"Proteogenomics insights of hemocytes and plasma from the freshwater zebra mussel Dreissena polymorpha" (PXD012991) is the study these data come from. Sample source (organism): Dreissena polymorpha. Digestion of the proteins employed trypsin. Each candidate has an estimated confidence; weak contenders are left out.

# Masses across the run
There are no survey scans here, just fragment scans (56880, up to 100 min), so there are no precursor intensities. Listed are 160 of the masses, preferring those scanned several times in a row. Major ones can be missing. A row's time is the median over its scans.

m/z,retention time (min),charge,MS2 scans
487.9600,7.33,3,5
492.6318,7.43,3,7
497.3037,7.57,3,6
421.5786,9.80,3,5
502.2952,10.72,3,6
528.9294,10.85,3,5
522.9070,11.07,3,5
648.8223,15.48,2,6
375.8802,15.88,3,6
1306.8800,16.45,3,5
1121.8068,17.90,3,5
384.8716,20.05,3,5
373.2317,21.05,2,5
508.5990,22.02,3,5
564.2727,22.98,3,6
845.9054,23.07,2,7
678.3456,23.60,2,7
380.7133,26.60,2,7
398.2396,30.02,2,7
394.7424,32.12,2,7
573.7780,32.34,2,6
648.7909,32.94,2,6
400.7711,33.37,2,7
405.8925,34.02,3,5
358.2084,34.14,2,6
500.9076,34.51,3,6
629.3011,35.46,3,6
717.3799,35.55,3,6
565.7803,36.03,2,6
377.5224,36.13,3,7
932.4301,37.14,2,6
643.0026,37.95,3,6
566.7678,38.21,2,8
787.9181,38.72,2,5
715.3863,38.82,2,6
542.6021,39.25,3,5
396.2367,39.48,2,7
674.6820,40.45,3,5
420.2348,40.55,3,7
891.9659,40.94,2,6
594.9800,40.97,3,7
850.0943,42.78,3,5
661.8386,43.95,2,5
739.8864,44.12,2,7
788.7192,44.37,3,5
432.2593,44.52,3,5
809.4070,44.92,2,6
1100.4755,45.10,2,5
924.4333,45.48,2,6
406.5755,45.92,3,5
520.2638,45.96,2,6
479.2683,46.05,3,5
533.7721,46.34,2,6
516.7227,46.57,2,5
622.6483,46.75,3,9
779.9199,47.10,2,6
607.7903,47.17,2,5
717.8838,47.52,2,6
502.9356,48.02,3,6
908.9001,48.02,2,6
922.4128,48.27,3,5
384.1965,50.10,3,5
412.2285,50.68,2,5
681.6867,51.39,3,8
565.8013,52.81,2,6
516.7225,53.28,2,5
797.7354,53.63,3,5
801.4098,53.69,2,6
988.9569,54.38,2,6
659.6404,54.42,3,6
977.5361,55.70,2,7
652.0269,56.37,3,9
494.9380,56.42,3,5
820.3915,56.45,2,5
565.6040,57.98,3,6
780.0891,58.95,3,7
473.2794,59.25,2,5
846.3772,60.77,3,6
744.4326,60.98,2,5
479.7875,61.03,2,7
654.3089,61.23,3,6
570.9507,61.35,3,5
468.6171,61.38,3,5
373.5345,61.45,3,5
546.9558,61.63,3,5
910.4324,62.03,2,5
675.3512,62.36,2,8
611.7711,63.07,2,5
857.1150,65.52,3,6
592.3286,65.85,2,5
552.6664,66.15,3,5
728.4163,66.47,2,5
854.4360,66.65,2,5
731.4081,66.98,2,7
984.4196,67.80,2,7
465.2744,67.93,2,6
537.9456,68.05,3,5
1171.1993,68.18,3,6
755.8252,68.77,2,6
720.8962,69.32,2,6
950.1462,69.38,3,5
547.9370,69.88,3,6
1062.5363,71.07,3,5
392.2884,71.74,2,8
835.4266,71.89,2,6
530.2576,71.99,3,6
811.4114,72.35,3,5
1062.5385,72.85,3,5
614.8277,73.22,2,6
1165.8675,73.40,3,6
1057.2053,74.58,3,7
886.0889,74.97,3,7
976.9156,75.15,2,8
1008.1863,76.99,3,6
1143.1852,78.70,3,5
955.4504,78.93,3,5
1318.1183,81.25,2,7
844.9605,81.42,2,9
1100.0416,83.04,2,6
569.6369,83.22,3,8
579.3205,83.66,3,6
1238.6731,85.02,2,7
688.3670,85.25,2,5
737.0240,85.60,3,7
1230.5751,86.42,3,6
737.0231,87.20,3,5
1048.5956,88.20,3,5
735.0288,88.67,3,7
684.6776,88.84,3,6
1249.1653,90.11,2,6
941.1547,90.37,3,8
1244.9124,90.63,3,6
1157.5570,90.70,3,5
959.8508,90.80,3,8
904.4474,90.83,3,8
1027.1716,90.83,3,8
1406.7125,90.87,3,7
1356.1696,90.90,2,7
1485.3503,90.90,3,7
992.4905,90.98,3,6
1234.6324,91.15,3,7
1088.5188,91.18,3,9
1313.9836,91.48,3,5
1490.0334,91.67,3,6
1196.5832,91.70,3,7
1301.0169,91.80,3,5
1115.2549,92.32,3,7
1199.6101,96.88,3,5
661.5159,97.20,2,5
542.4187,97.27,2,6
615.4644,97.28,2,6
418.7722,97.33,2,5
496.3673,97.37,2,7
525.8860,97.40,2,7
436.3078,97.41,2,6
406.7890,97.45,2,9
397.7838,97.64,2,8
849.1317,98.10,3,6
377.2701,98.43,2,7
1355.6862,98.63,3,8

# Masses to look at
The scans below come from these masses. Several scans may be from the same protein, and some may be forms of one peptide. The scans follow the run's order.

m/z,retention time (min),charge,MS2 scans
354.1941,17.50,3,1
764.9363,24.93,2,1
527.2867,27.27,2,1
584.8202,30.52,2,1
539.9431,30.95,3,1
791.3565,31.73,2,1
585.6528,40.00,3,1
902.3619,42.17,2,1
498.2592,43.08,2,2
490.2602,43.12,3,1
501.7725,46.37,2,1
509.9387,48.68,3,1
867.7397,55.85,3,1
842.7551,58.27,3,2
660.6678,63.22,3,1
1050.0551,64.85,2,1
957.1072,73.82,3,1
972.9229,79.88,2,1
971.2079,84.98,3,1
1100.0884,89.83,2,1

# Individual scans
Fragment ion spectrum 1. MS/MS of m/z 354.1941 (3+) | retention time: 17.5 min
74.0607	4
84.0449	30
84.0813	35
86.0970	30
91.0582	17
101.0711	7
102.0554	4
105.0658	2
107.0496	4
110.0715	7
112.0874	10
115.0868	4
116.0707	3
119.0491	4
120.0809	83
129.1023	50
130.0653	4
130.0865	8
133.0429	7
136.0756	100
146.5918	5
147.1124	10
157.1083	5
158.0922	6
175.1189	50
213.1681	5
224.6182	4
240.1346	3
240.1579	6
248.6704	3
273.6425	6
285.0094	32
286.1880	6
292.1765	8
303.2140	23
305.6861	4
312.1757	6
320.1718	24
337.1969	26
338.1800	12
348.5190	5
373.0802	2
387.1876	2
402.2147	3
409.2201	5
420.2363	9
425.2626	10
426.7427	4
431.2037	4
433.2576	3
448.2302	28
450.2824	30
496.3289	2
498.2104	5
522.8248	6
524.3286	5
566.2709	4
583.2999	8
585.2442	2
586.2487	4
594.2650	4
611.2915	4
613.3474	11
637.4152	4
Fragment assignments: 175.1189 is y1 +R, 303.2140 is y2 +K, 450.2824 is y3 +F, 613.3474 is y4 +Y, 320.1718 is b2 +RY, 448.2302 is b3 +Q, 224.6182 is b3 2+, 611.2915 is b4 +Y, 157.1083 is y1-H2O, 158.0922 is y1-NH3, 286.1880 is y2-NH3, 433.2576 is y3-NH3, 431.2037 is b3-NH3, 594.2650 is b4-NH3, 292.1765 is a2, 420.2363 is a3, 583.2999 is a4, 348.5190 is parent-NH3 3+, 84.0449 is imm Q-NH3, 84.0813 is imm K-NH3, 101.0711 is imm Q, 112.0874 is imm R-NH3, 120.0809 is imm F, 136.0756 is imm Y
Match: RYQYFKR
Estimated confidence: secure

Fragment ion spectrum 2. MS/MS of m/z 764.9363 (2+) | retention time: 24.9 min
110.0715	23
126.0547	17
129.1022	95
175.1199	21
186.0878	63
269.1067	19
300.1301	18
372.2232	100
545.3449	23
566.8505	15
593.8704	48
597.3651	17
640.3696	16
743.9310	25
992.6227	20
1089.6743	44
Fragment assignments: none made
Match: unassigned

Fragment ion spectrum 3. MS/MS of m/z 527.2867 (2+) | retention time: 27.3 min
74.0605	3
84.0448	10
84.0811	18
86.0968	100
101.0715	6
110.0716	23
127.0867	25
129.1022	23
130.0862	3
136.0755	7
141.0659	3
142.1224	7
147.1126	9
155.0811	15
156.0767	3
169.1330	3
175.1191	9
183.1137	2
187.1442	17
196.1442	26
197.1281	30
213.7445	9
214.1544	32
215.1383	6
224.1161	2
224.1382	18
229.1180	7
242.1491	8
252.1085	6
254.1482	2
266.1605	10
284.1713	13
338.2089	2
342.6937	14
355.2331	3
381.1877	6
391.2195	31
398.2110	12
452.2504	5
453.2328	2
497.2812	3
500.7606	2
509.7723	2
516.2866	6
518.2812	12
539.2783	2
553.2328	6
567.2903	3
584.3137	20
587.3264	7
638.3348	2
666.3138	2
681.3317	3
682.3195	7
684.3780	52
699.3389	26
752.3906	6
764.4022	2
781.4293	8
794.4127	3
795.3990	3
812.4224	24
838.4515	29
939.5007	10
Fragment assignments: none made
Match: none found
A peptide near this m/z would explain some peaks: ITGPPANVQR/2 at m/z 526.80, with 175.1191 is y1, 215.1383 is b2, 516.2866 is y4, 587.3264 is y5, 684.3780 is y6, 781.4293 is y7, 838.4515 is y8, 939.5007 is y9

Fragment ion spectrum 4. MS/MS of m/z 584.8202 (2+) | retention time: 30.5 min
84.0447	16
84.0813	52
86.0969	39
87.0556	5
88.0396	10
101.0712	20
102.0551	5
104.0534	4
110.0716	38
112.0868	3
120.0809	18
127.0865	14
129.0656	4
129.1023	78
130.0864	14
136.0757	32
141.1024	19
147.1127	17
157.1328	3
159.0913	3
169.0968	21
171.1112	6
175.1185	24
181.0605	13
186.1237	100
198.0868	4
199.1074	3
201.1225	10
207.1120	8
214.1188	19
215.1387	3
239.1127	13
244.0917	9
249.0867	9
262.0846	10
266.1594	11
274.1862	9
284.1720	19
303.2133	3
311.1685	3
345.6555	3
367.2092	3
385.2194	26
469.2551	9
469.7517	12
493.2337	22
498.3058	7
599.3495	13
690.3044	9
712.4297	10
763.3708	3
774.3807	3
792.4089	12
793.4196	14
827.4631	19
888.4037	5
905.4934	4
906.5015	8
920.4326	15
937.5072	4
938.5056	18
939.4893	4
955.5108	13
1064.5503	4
Fragment assignments: 147.1127 is y1 +K, 284.1720 is y2 +H, 385.2194 is y3 +T, 498.3058 is y4 +I, 599.3495 is y5 +T, 712.4297 is y6 +L, 827.4631 is y7 +D, 214.1188 is b2 +NV, 129.1023 is y1-H2O, 130.0864 is y1-NH3, 266.1594 is y2-H2O, 367.2092 is y3-H2O, 937.5072 is y8-H2O, 469.2551 is y8-H2O 2+, 469.7517 is y8-NH3 2+, 87.0556 is a1, 186.1237 is a2, 215.1387 is int. LT, 239.1127 is int. TH, 244.0917 is int. QD, 84.0447 is imm Q-NH3, 84.0813 is imm K-NH3, 86.0969 is imm L/I, 88.0396 is imm D, 101.0712 is imm Q, 110.0716 is imm H
Match: NVQDLTITHK
Estimated confidence: secure

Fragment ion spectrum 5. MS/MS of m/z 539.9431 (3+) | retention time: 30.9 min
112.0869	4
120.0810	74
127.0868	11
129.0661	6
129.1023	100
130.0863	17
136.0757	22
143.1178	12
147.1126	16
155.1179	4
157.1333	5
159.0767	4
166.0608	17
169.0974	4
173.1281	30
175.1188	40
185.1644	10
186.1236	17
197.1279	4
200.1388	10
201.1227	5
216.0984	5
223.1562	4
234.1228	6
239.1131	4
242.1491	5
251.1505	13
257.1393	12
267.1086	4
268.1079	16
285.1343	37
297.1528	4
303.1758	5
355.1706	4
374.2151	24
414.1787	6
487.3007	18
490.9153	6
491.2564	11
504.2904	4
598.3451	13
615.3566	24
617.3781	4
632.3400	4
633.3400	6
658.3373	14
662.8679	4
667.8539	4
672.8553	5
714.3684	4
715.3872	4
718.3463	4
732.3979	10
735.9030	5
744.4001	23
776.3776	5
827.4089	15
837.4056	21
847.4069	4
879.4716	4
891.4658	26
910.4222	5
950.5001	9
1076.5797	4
Fragment assignments: 175.1188 is y1 +R, 303.1758 is y2 +Q, 374.2151 is y3 +A, 487.3007 is y4 +L, 615.3566 is y5 +Q, 744.4001 is y6 +E, 891.4658 is y7 +F, 1076.5797 is y9 +GK, 285.1343 is b2 +FH, 414.1787 is b3 +E, 355.1706 is b6-H2O 2+, 257.1393 is a2, 112.0869 is imm R-NH3, 120.0810 is imm F
Match: FHEQGKFEQLAQR
Estimated confidence: secure

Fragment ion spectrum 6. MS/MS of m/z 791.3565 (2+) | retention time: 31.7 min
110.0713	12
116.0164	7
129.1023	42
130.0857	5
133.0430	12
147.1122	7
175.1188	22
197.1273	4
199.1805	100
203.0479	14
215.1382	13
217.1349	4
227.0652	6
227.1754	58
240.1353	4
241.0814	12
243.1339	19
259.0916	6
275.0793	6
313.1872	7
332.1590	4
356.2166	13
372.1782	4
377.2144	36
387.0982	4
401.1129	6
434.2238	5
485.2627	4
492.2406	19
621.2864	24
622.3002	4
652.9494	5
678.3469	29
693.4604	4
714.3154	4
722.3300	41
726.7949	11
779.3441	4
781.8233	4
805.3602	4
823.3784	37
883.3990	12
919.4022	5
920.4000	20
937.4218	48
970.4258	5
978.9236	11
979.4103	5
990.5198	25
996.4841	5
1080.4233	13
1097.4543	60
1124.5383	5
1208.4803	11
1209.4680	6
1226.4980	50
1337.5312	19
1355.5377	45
Fragment assignments: 175.1188 is y1 +R, 377.2144 is y3 +TT, 492.2406 is y4 +D, 621.2864 is y5 +E, 722.3300 is y6 +T, 823.3784 is y7 +T, 937.4218 is y8 +N, 1097.4543 is y9 +C[Carbamidomethyl], 1226.4980 is y10 +E, 1355.5377 is y11 +E, 227.1754 is b2 +LL, 356.2166 is b3 +E, 485.2627 is b4 +E, 920.4000 is y8-NH3, 1080.4233 is y9-NH3, 1208.4803 is y10-H2O, 1209.4680 is y10-NH3, 1337.5312 is y11-H2O, 199.1805 is a2, 215.1382 is int. LE-CO, 241.0814 is int. EE-H2O, 243.1339 is int. LE, 259.0916 is int. EE, 275.0793 is int. C[Carbamidomethyl]N, 372.1782 is int. LEE, 133.0430 is imm C(cam)
Match: LLEEC[Carbamidomethyl]NTTEDTTR
Estimated confidence: secure

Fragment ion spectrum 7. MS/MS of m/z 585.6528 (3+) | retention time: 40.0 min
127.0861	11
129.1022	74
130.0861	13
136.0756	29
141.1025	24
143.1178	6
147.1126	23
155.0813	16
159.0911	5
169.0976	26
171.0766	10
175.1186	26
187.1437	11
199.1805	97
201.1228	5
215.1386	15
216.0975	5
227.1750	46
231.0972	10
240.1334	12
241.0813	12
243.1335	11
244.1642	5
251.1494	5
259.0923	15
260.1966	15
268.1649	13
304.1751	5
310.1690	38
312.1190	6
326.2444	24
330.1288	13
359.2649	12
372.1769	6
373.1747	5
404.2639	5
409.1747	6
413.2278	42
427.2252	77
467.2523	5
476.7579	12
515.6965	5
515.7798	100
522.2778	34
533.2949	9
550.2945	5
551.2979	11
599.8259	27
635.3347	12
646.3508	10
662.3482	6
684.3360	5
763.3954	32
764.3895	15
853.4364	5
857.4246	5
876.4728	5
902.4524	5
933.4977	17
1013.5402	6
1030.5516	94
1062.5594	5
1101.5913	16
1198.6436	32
Fragment assignments: 147.1126 is y1 +K, 404.2639 is y3 +TR, 533.2949 is y4 +E, 662.3482 is y5 +E, 763.3954 is y6 +T, 876.4728 is y7 +L, 933.4977 is y8 +G, 467.2523 is y8 2+, 1030.5516 is y9 +P, 515.7798 is y9 2+, 1101.5913 is y10 +A, 551.2979 is y10 2+, 1198.6436 is y11 +P, 599.8259 is y11 2+, 635.3347 is y12 2+ +A, 764.3895 is y14 2+ +EE, 227.1750 is b2 +II, 129.1022 is y1-H2O, 130.0861 is y1-NH3, 1013.5402 is y9-NH3, 199.1805 is a2, 127.0861 is int. PG-CO, 141.1025 is int. AP-CO, 155.0813 is int. PG, 169.0976 is int. AP, 187.1437 is int. LT-CO, 215.1386 is int. LT, 231.0972 is int. TE, 240.1334 is int. APA, 241.0813 is int. EE-H2O, 243.1335 is int. IE, 259.0923 is int. EE, 268.1649 is int. PGL, 312.1190 is int. EEA-H2O, 330.1288 is int. EEA, 372.1769 is int. IEE
Match: IIEEAPAPGLTEETRK with an M+1 precursor
Estimated confidence: secure

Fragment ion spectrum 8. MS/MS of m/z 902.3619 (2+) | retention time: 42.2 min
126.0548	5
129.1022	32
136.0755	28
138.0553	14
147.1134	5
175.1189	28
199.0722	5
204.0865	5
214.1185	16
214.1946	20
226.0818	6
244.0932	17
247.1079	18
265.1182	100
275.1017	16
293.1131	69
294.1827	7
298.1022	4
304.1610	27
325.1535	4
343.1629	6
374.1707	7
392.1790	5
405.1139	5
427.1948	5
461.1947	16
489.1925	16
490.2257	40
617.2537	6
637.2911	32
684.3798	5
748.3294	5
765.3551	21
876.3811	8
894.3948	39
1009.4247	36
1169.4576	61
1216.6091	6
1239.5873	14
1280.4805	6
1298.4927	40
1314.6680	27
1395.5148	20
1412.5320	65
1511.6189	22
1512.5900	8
Fragment assignments: 175.1189 is y1 +R, 304.1610 is y2 +E, 490.2257 is y4 +GE, 637.2911 is y5 +F, 765.3551 is y6 +Q, 894.3948 is y7 +E, 1009.4247 is y8 +D, 1169.4576 is y9 +C[Carbamidomethyl], 1298.4927 is y10 +E, 1412.5320 is y11 +N, 1511.6189 is y12 +V, 293.1131 is b2 +EY, 392.1790 is b3 +V, 748.3294 is y6-NH3, 876.3811 is y7-H2O, 1280.4805 is y10-H2O, 1395.5148 is y11-NH3, 275.1017 is b2-H2O, 374.1707 is b3-H2O, 489.1925 is b4-NH3, 617.2537 is b5-H2O, 265.1182 is a2, 214.1185 is int. VN, 226.0818 is int. NE-H2O, 244.0932 is int. NE, 325.1535 is int. VNE-H2O, 343.1629 is int. VNE, 136.0755 is imm Y
Match: EYVNEC[Carbamidomethyl]DEQFGEER
Estimated confidence: secure

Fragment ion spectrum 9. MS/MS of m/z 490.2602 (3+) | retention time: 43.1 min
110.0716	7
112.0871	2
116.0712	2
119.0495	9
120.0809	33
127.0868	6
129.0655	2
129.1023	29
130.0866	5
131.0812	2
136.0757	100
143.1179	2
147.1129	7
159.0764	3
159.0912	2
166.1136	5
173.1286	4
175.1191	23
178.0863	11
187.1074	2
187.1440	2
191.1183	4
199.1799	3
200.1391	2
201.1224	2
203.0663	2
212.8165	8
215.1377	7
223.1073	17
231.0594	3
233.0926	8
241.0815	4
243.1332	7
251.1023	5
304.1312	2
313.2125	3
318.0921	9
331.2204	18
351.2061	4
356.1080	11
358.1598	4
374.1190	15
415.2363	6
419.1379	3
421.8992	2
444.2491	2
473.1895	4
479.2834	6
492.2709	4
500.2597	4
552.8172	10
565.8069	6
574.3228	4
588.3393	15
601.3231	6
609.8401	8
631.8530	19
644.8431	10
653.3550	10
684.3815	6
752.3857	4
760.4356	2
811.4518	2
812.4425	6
Fragment assignments: 175.1191 is y1 +R, 331.2204 is y2 +R, 166.1136 is y2 2+, 351.2061 is y6 2+, 415.2363 is y7 2+ +Q, 574.3228 is y9 2+ +FK[Carbamyl], 609.8401 is y10 2+ +A, 653.3550 is y11 2+ +S, 251.1023 is b2 +YS, 313.2125 is y2-H2O, 500.2597 is y4-NH3, 684.3815 is y6-NH3, 811.4518 is y7-H2O, 812.4425 is y7-NH3, 492.2709 is y8-NH3 2+, 565.8069 is y9-NH3 2+, 601.3231 is y10-NH3 2+, 644.8431 is y11-NH3 2+, 233.0926 is b2-H2O, 304.1312 is b3-H2O, 223.1073 is a2, 131.0812 is int. SA-CO, 159.0764 is int. SA, 112.0871 is imm R-NH3, 120.0809 is imm F, 136.0757 is imm Y
Match: YSAFK[Carbamyl]QAIADRR
Estimated confidence: favoured

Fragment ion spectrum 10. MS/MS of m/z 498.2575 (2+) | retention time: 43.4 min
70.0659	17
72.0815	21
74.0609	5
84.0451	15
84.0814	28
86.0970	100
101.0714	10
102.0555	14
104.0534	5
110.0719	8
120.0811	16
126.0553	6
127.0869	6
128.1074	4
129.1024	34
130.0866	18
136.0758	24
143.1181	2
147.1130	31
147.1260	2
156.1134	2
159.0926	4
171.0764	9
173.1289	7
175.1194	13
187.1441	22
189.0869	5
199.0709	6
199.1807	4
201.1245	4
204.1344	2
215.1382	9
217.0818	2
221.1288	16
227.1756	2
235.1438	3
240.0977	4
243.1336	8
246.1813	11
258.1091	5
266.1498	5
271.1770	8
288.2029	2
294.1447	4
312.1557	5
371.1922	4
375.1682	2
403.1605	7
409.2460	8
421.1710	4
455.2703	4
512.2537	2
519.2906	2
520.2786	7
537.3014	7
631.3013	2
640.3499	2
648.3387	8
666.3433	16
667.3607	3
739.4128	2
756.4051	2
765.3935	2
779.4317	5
Fragment assignments: 147.1130 is y1 +K, 246.1813 is y2 +V, 409.2460 is y3 +Y, 537.3014 is y4 +Q, 666.3433 is y5 +E, 779.4317 is y6 +L, 217.0818 is b2 +ES, 129.1024 is y1-H2O, 130.0866 is y1-NH3, 519.2906 is y4-H2O, 520.2786 is y4-NH3, 648.3387 is y5-H2O, 199.0709 is b2-H2O, 312.1557 is b3-H2O, 102.0555 is a1, 189.0869 is a2, 173.1289 is int. SL-CO, 201.1245 is int. SL, 215.1382 is int. LE-CO, 240.0977 is int. EQ-H2O, 243.1336 is int. LE, 258.1091 is int. EQ, 371.1922 is int. LEQ, 403.1605 is int. EQY-H2O, 421.1710 is int. EQY, 72.0815 is imm V, 84.0451 is imm E-H2O, 84.0814 is imm K-NH3, 86.0970 is imm L/I, 101.0714 is imm Q, 136.0758 is imm Y
Match: ESLEQYVK
Estimated confidence: secure

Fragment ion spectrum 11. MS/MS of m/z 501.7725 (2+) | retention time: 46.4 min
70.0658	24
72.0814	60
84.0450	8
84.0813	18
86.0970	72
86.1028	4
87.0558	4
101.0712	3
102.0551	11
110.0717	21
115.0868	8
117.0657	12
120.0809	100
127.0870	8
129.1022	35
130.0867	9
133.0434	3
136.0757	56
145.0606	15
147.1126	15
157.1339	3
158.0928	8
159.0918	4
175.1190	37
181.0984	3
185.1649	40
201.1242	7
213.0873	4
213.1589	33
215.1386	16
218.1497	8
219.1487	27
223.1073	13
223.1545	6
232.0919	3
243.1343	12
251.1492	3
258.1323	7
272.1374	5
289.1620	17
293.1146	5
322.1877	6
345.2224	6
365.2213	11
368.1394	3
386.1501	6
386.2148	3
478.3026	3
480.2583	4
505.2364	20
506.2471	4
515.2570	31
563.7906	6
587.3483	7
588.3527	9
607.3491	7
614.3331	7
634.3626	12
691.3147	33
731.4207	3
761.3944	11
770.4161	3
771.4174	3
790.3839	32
Fragment assignments: 175.1190 is y1 +R, 289.1620 is y2 +N, 505.2364 is y4 +SE, 691.3147 is y5 +W, 790.3839 is y6 +V, 213.1589 is b2 +LV, 158.0928 is y1-NH3, 272.1374 is y2-NH3, 185.1649 is a2, 72.0814 is imm V, 84.0450 is imm E-H2O, 86.0970 is imm L/I, 87.0558 is imm N, 102.0551 is imm E, 159.0918 is imm W
Match: LVVWSENR
Estimated confidence: secure

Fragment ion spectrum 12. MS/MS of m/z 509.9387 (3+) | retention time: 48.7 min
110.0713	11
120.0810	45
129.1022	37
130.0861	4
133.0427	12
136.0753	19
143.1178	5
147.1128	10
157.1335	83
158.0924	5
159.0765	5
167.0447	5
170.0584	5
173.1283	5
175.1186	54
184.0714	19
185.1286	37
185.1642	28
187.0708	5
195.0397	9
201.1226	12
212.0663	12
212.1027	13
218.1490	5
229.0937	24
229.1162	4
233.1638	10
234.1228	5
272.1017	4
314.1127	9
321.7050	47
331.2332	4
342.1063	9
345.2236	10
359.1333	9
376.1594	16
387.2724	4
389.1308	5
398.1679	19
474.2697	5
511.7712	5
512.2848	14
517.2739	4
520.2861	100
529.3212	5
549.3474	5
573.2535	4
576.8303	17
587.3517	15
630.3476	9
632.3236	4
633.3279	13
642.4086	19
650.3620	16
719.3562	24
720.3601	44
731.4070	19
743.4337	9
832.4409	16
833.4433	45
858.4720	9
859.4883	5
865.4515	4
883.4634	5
Fragment assignments: 175.1186 is y1 +R, 529.3212 is y4 +PTR, 642.4086 is y5 +L, 321.7050 is y5 2+, 520.2861 is y9 2+, 576.8303 is y10 2+ +L, 650.3620 is y11 2+ +F, 229.0937 is b2 +NN, 376.1594 is b3 +F, 158.0924 is y1-NH3, 511.7712 is y9-NH3 2+, 212.0663 is b2-NH3, 359.1333 is b3-NH3, 398.1679 is int. PNAD, 120.0810 is imm F
Match: NNFLPNADLPTRR
Estimated confidence: secure
Apparently also in the isolation window: AIISADDLAK/2 at m/z 508.78, with 147.1128 is y1, 185.1286 is b2, 218.1490 is y2, 331.2332 is y3, 632.3236 is y6, 719.3562 is y7, 832.4409 is y8

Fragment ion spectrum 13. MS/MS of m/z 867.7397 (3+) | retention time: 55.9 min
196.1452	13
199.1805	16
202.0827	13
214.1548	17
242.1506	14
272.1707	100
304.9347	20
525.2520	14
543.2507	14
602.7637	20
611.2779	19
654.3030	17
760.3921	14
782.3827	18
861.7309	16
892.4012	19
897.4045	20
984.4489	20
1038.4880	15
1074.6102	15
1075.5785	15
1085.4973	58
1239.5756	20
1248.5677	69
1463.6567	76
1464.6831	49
Fragment assignments: 525.2520 is y4, 654.3030 is y5 +E, 782.3827 is y6 +K, 897.4045 is y7 +D, 984.4489 is y8 +S, 1085.4973 is y9 +T, 543.2507 is y9 2+, 1248.5677 is y10 +Y, 242.1506 is b2 +QI, 1038.4880 is b8, 1239.5756 is b10 +NS, 892.4012 is b7-NH3, 611.2779 is b10-H2O 2+, 214.1548 is a2, 861.7309 is parent-NH3 3+, 202.0827 is int. NS
Match: QIWHC[Carbamidomethyl]LAENSIYTSDKEAC[Carbamidomethyl]FK with an M+1 precursor
Estimated confidence: secure

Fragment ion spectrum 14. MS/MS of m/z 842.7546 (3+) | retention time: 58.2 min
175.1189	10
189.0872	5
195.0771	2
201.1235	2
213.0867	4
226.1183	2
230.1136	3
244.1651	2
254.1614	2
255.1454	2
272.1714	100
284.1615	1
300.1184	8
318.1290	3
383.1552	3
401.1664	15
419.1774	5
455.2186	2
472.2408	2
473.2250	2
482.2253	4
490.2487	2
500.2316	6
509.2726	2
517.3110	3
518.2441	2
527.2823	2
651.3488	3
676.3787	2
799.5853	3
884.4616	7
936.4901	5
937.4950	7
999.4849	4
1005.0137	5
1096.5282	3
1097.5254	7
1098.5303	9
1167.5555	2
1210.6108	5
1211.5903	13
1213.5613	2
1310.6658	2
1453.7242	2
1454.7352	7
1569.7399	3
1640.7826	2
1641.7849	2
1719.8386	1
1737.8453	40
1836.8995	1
Fragment assignments: 175.1189 is y1 +R, 272.1714 is y2 +P, 1005.0137 is y19 2+, 189.0872 is b2 +TS, 318.1290 is b3 +E, 419.1774 is b4 +T, 518.2441 is b5 +V, 254.1614 is y2-H2O, 255.1454 is y2-NH3, 300.1184 is b3-H2O, 401.1664 is b4-H2O, 500.2316 is b5-H2O, 1167.5555 is b23-H2O 2+, 490.2487 is a5, 201.1235 is int. TV, 213.0867 is int. PD, 226.1183 is int. PAG, 527.2823 is int. PAGSTL
Match: TSETVPAGSTLPDDALYARPPDPR
Estimated confidence: probable

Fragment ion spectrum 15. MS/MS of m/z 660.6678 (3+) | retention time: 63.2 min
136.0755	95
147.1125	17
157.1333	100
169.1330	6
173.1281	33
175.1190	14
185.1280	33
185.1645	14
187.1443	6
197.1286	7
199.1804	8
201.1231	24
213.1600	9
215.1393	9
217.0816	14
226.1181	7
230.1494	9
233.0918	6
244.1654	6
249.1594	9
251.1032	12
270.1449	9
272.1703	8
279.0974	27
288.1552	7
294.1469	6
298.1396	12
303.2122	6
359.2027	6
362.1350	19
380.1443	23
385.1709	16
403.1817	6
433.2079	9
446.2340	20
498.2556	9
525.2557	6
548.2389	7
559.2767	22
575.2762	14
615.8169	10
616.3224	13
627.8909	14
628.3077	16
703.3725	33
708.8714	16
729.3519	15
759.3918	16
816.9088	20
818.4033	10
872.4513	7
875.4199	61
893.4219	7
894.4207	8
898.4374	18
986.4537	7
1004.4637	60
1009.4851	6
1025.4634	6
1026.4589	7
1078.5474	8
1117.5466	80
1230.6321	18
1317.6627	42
Fragment assignments: 175.1190 is y1 +R, 272.1703 is y2 +P, 359.2027 is y3 +S, 446.2340 is y4 +S, 575.2762 is y5 +E, 703.3725 is y6 +K, 818.4033 is y7 +D, 875.4199 is y8 +G, 1004.4637 is y9 +E, 1117.5466 is y10 +L, 559.2767 is y10 2+, 1230.6321 is y11 +I, 615.8169 is y11 2+, 1317.6627 is y12 +S, 708.8714 is y13 2+ +V, 759.3918 is y14 2+ +T, 816.9088 is y15 2+ +D, 898.4374 is y16 2+ +Y, 185.1280 is b2 +AL, 986.4537 is y9-H2O, 157.1333 is a2, 173.1281 is int. TV-CO, 201.1231 is int. TV, 217.0816 is int. DT, 251.1032 is int. YD-CO, 270.1449 is int. TVS-H2O, 279.0974 is int. YD, 288.1552 is int. TVS, 362.1350 is int. YDT-H2O, 380.1443 is int. YDT, 403.1817 is int. DTVS, 136.0755 is imm Y, 616.3224 is y11 2+ isotope
Match: ALYDTVSILEGDKESSPR
Estimated confidence: secure

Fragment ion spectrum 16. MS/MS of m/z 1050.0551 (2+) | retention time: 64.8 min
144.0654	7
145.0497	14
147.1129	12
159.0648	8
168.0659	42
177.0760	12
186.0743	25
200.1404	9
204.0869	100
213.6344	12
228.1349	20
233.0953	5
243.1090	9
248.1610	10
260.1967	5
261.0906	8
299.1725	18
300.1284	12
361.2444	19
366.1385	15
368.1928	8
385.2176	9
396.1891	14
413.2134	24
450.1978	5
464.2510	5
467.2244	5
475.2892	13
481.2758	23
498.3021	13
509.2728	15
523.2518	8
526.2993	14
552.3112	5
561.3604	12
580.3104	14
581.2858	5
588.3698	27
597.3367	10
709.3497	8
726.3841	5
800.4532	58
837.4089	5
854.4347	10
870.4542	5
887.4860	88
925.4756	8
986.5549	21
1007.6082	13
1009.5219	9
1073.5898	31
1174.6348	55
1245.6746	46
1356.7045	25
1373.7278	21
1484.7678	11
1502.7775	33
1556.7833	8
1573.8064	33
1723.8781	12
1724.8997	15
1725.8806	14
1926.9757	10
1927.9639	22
Fragment assignments: 147.1129 is y1 +K, 260.1967 is y2 +I, 361.2444 is y3 +T, 475.2892 is y4 +N, 588.3698 is y5 +L, 800.4532 is y7 +PD, 887.4860 is y8 +S, 986.5549 is y9 +V, 1073.5898 is y10 +S, 1174.6348 is y11 +T, 1245.6746 is y12 +A, 1373.7278 is y13 +Q, 1502.7775 is y14 +E, 1573.8064 is y15 +A, 299.1725 is b3 +LGQ, 413.2134 is b4 +N, 526.2993 is b5 +L, 597.3367 is b6 +A, 726.3841 is b7 +E, 854.4347 is b8 +Q, 925.4756 is b9 +A, 870.4542 is y8-NH3, 1356.7045 is y13-NH3, 1484.7678 is y14-H2O, 1556.7833 is y15-NH3, 396.1891 is b4-NH3, 509.2728 is b5-NH3, 580.3104 is b6-NH3, 709.3497 is b7-NH3, 837.4089 is b8-NH3, 385.2176 is a4, 498.3021 is a5, 200.1404 is int. NL-CO, 228.1349 is int. NL, 243.1090 is int. QN, 300.1284 is int. GQN
Match: LGQNLAEQATSVSPDLNTIK
Estimated confidence: secure

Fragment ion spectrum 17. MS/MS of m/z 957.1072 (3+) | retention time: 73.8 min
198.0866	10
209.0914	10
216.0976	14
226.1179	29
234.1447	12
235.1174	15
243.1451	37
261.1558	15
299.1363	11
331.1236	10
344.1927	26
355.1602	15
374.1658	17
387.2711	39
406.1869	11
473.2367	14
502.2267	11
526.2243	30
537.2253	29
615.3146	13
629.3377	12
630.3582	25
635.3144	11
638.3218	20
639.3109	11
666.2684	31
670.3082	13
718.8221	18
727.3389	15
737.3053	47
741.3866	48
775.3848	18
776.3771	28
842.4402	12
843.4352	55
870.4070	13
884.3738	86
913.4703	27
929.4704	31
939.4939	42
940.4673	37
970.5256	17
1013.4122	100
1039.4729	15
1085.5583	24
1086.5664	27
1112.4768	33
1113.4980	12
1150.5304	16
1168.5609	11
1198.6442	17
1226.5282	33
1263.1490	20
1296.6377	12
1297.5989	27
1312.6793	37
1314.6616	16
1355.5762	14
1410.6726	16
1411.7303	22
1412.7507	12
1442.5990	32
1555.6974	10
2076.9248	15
Fragment assignments: 406.1869 is y3 +C[Carbamidomethyl]AR, 537.2253 is y4 +M, 666.2684 is y5 +E, 737.3053 is y6 +A, 884.3738 is y7 +F, 1013.4122 is y8 +E, 1112.4768 is y9 +V, 1226.5282 is y10 +N, 1355.5762 is y11 +E, 1442.5990 is y12 +S, 1555.6974 is y13 +L, 2076.9248 is y18, 216.0976 is b2 +QS, 198.0866 is b2-H2O, 526.2243 is b6-NH3, 638.3218 is b7-H2O, 639.3109 is b7-NH3, 775.3848 is b8-H2O, 776.3771 is b8-NH3, 1150.5304 is b12-NH3, 1297.5989 is b13-NH3, 1410.6726 is b14-NH3, 870.4070 is b17-H2O 2+, 235.1174 is int. HP, 331.1236 is int. SEN, 635.3144 is int. PGYGFL
Match: QSGAQAIHPGYGFLSENVEFAEMC[Carbamidomethyl]AR
Estimated confidence: secure

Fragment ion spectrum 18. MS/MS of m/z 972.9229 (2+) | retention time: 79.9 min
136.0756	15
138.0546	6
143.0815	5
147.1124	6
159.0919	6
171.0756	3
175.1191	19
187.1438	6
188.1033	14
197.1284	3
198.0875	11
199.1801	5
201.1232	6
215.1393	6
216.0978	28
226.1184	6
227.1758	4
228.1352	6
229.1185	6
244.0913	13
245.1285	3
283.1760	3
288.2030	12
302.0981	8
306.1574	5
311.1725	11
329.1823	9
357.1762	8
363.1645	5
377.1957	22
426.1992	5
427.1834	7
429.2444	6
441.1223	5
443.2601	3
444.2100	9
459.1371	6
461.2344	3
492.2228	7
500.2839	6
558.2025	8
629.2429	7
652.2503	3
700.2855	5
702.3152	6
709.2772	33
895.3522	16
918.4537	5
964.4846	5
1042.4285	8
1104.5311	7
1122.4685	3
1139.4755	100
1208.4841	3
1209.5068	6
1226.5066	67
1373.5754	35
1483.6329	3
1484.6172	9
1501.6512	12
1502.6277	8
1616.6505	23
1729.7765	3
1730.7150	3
Fragment assignments: 175.1191 is y1 +R, 306.1574 is y2 +M, 377.1957 is y3 +A, 492.2228 is y4 +D, 652.2503 is y5 +C[Carbamidomethyl], 709.2772 is y6 +G, 895.3522 is y7 +W, 1042.4285 is y8 +F, 1139.4755 is y9 +P, 1226.5066 is y10 +S, 1373.5754 is y11 +F, 1501.6512 is y12 +Q, 1616.6505 is y13 +D, 216.0978 is b2 +NT, 329.1823 is b3 +L, 444.2100 is b4 +D, 1208.4841 is y10-H2O, 1483.6329 is y12-H2O, 1484.6172 is y12-NH3, 198.0875 is b2-H2O, 311.1725 is b3-H2O, 426.1992 is b4-H2O, 427.1834 is b4-NH3, 702.3152 is b6-NH3, 188.1033 is a2, 187.1438 is int. TL-CO, 197.1284 is int. TL-H2O, 201.1232 is int. LD-CO, 215.1393 is int. TL, 229.1185 is int. LD, 244.0913 is int. DQ, 245.1285 is int. PF, 357.1762 is int. LDQ, 363.1645 is int. QFS, 159.0919 is imm W
Match: NTLDQFSPFWGC[Carbamidomethyl]DAMR
Estimated confidence: secure

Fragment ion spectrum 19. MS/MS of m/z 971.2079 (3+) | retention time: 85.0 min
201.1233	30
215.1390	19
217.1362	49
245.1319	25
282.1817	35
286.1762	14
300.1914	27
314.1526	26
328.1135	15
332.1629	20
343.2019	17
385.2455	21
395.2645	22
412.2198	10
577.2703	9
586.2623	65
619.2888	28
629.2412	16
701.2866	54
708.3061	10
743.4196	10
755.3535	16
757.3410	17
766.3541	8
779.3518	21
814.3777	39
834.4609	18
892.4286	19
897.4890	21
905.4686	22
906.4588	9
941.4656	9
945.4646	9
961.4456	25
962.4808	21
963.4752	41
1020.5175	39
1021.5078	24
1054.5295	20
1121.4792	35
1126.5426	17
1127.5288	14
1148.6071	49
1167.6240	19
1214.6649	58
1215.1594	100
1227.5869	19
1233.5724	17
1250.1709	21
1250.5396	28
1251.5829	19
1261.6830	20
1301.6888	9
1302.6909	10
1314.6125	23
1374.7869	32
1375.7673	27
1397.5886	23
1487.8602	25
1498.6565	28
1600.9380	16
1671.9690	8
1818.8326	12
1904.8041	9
Fragment assignments: 905.4686 is y8, 1020.5175 is y9 +D, 1148.6071 is y10 +K, 1261.6830 is y11 +L, 1374.7869 is y12 +L, 1487.8602 is y13 +I, 1600.9380 is y14 +I, 1671.9690 is y15 +A, 1214.6649 is y22 2+, 1250.1709 is y23 2+ +A, 300.1914 is b3 +VVT, 282.1817 is b3-H2O, 395.2645 is b4-H2O, 286.1762 is int. TLA, 328.1135 is int. PDD, 385.2455 is int. VTLA, 629.2412 is int. PDDVSD, 1215.1594 is y22 2+ isotope
Match: VVTLAPDDVSDKAIILLKDTFTNLGPR
Estimated confidence: probable

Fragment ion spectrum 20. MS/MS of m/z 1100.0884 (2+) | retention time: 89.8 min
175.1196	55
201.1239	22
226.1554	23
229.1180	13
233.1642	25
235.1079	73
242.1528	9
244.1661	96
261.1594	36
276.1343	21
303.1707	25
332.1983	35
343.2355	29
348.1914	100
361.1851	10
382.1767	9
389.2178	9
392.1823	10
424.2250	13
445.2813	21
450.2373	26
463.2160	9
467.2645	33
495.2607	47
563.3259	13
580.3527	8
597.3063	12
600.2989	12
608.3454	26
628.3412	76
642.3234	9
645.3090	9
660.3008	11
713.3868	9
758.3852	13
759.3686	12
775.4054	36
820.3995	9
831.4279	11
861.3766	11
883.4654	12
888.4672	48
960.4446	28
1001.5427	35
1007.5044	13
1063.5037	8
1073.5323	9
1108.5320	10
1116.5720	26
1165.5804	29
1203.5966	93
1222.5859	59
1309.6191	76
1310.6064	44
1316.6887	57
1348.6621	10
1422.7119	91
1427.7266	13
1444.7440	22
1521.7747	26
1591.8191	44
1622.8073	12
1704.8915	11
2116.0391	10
Fragment assignments: 244.1661 is y2 +PK, 343.2355 is y3 +V, 831.4279 is y7, 888.4672 is y8 +G, 1001.5427 is y9 +L, 1116.5720 is y10 +D, 1203.5966 is y11 +S, 1316.6887 is y12 +L, 1444.7440 is y13 +Q, 1591.8191 is y14 +F, 1704.8915 is y15 +L, 235.1079 is b2 +YA, 348.1914 is b3 +L, 495.2607 is b4 +F, 608.3454 is b5 +L, 883.4654 is b7 +FQ, 226.1554 is y2-H2O, 1427.7266 is y13-NH3, 467.2645 is a4, 580.3527 is a5, 201.1239 is int. LS, 229.1180 is int. DL, 233.1642 is int. LF-CO, 261.1594 is int. LF, 276.1343 is int. FQ, 332.1983 is int. ALF, 389.2178 is int. LFQ, 445.2813 is int. ALFL
Match: YALFLFQLSDLGC[Carbamidomethyl]SLQVPK
Estimated confidence: probable

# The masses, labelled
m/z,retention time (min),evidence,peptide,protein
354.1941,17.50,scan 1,RYQYFKR,Spectrin alpha chain (A0A9D4BBQ2)
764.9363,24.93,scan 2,not assigned,-
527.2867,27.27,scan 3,not assigned,-
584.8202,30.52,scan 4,NVQDLTITHK,ubiquitinyl hydrolase 1 (A0A9D4GCV2)
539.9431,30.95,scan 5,FHEQGKFEQLAQR,U4/U6 small nuclear ribonucleoprotein Prp3 (A0A9D4CSF8)
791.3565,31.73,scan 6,LLEEC[Carbamidomethyl]NTTEDTTR,ubiquitinyl hydrolase 1 (A0A9D4GCV2)
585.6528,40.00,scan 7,IIEEAPAPGLTEETRK with an M+1 precursor,"Methylcrotonoyl-CoA carboxylase subunit alpha, mitochondrial (A0A9D4LFF0)"
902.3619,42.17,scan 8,EYVNEC[Carbamidomethyl]DEQFGEER,ubiquitinyl hydrolase 1 (A0A9D4GCV2)
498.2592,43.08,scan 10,ESLEQYVK,ubiquitinyl hydrolase 1 (A0A9D4GCV2)
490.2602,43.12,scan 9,YSAFK[Carbamyl]QAIADRR (uncertain),"Spectrin alpha chain (A0A9D4BBQ2), if the peptide is right"
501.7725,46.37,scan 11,LVVWSENR,"Methylcrotonoyl-CoA carboxylase subunit alpha, mitochondrial (A0A9D4LFF0)"
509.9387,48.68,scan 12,NNFLPNADLPTRR,ubiquitinyl hydrolase 1 (A0A9D4GCV2)
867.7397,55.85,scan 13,QIWHC[Carbamidomethyl]LAENSIYTSDKEAC[Carbamidomethyl]FK with an M+1 precursor,ubiquitinyl hydrolase 1 (A0A9D4GCV2)
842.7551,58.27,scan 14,TSETVPAGSTLPDDALYARPPDPR,ubiquitinyl hydrolase 1 (A0A9D4GCV2)
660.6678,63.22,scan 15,ALYDTVSILEGDKESSPR,ubiquitinyl hydrolase 1 (A0A9D4GCV2)
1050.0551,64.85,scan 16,LGQNLAEQATSVSPDLNTIK,ubiquitinyl hydrolase 1 (A0A9D4GCV2)
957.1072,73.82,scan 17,QSGAQAIHPGYGFLSENVEFAEMC[Carbamidomethyl]AR,"Methylcrotonoyl-CoA carboxylase subunit alpha, mitochondrial (A0A9D4LFF0)"
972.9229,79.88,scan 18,NTLDQFSPFWGC[Carbamidomethyl]DAMR,"Methylcrotonoyl-CoA carboxylase subunit alpha, mitochondrial (A0A9D4LFF0)"
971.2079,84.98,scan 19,VVTLAPDDVSDKAIILLKDTFTNLGPR,ubiquitinyl hydrolase 1 (A0A9D4GCV2)
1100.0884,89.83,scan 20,YALFLFQLSDLGC[Carbamidomethyl]SLQVPK,ubiquitinyl hydrolase 1 (A0A9D4GCV2)

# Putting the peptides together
- Scans 4, 6, 8, 10, 12, 13, 14, 15, 16, 19 and 20: 11 peptides of ubiquitinyl hydrolase 1 (DPMN_141153, A0A9D4GCV2). These scans cover residues 213-236, 701-721, 800-826, 848-865, 882-895, 1035-1053, 1150-1162, 1234-1253, 1754-1761, 1957-1966 and 2273-2285 of its 2545 residues.
- Scans 7, 11, 17 and 18: 4 peptides of Methylcrotonoyl-CoA carboxylase subunit alpha, mitochondrial (DPMN_100243, A0A9D4LFF0). These scans cover residues 97-122, 263-278, 415-422 and 506-521 of its 600 residues.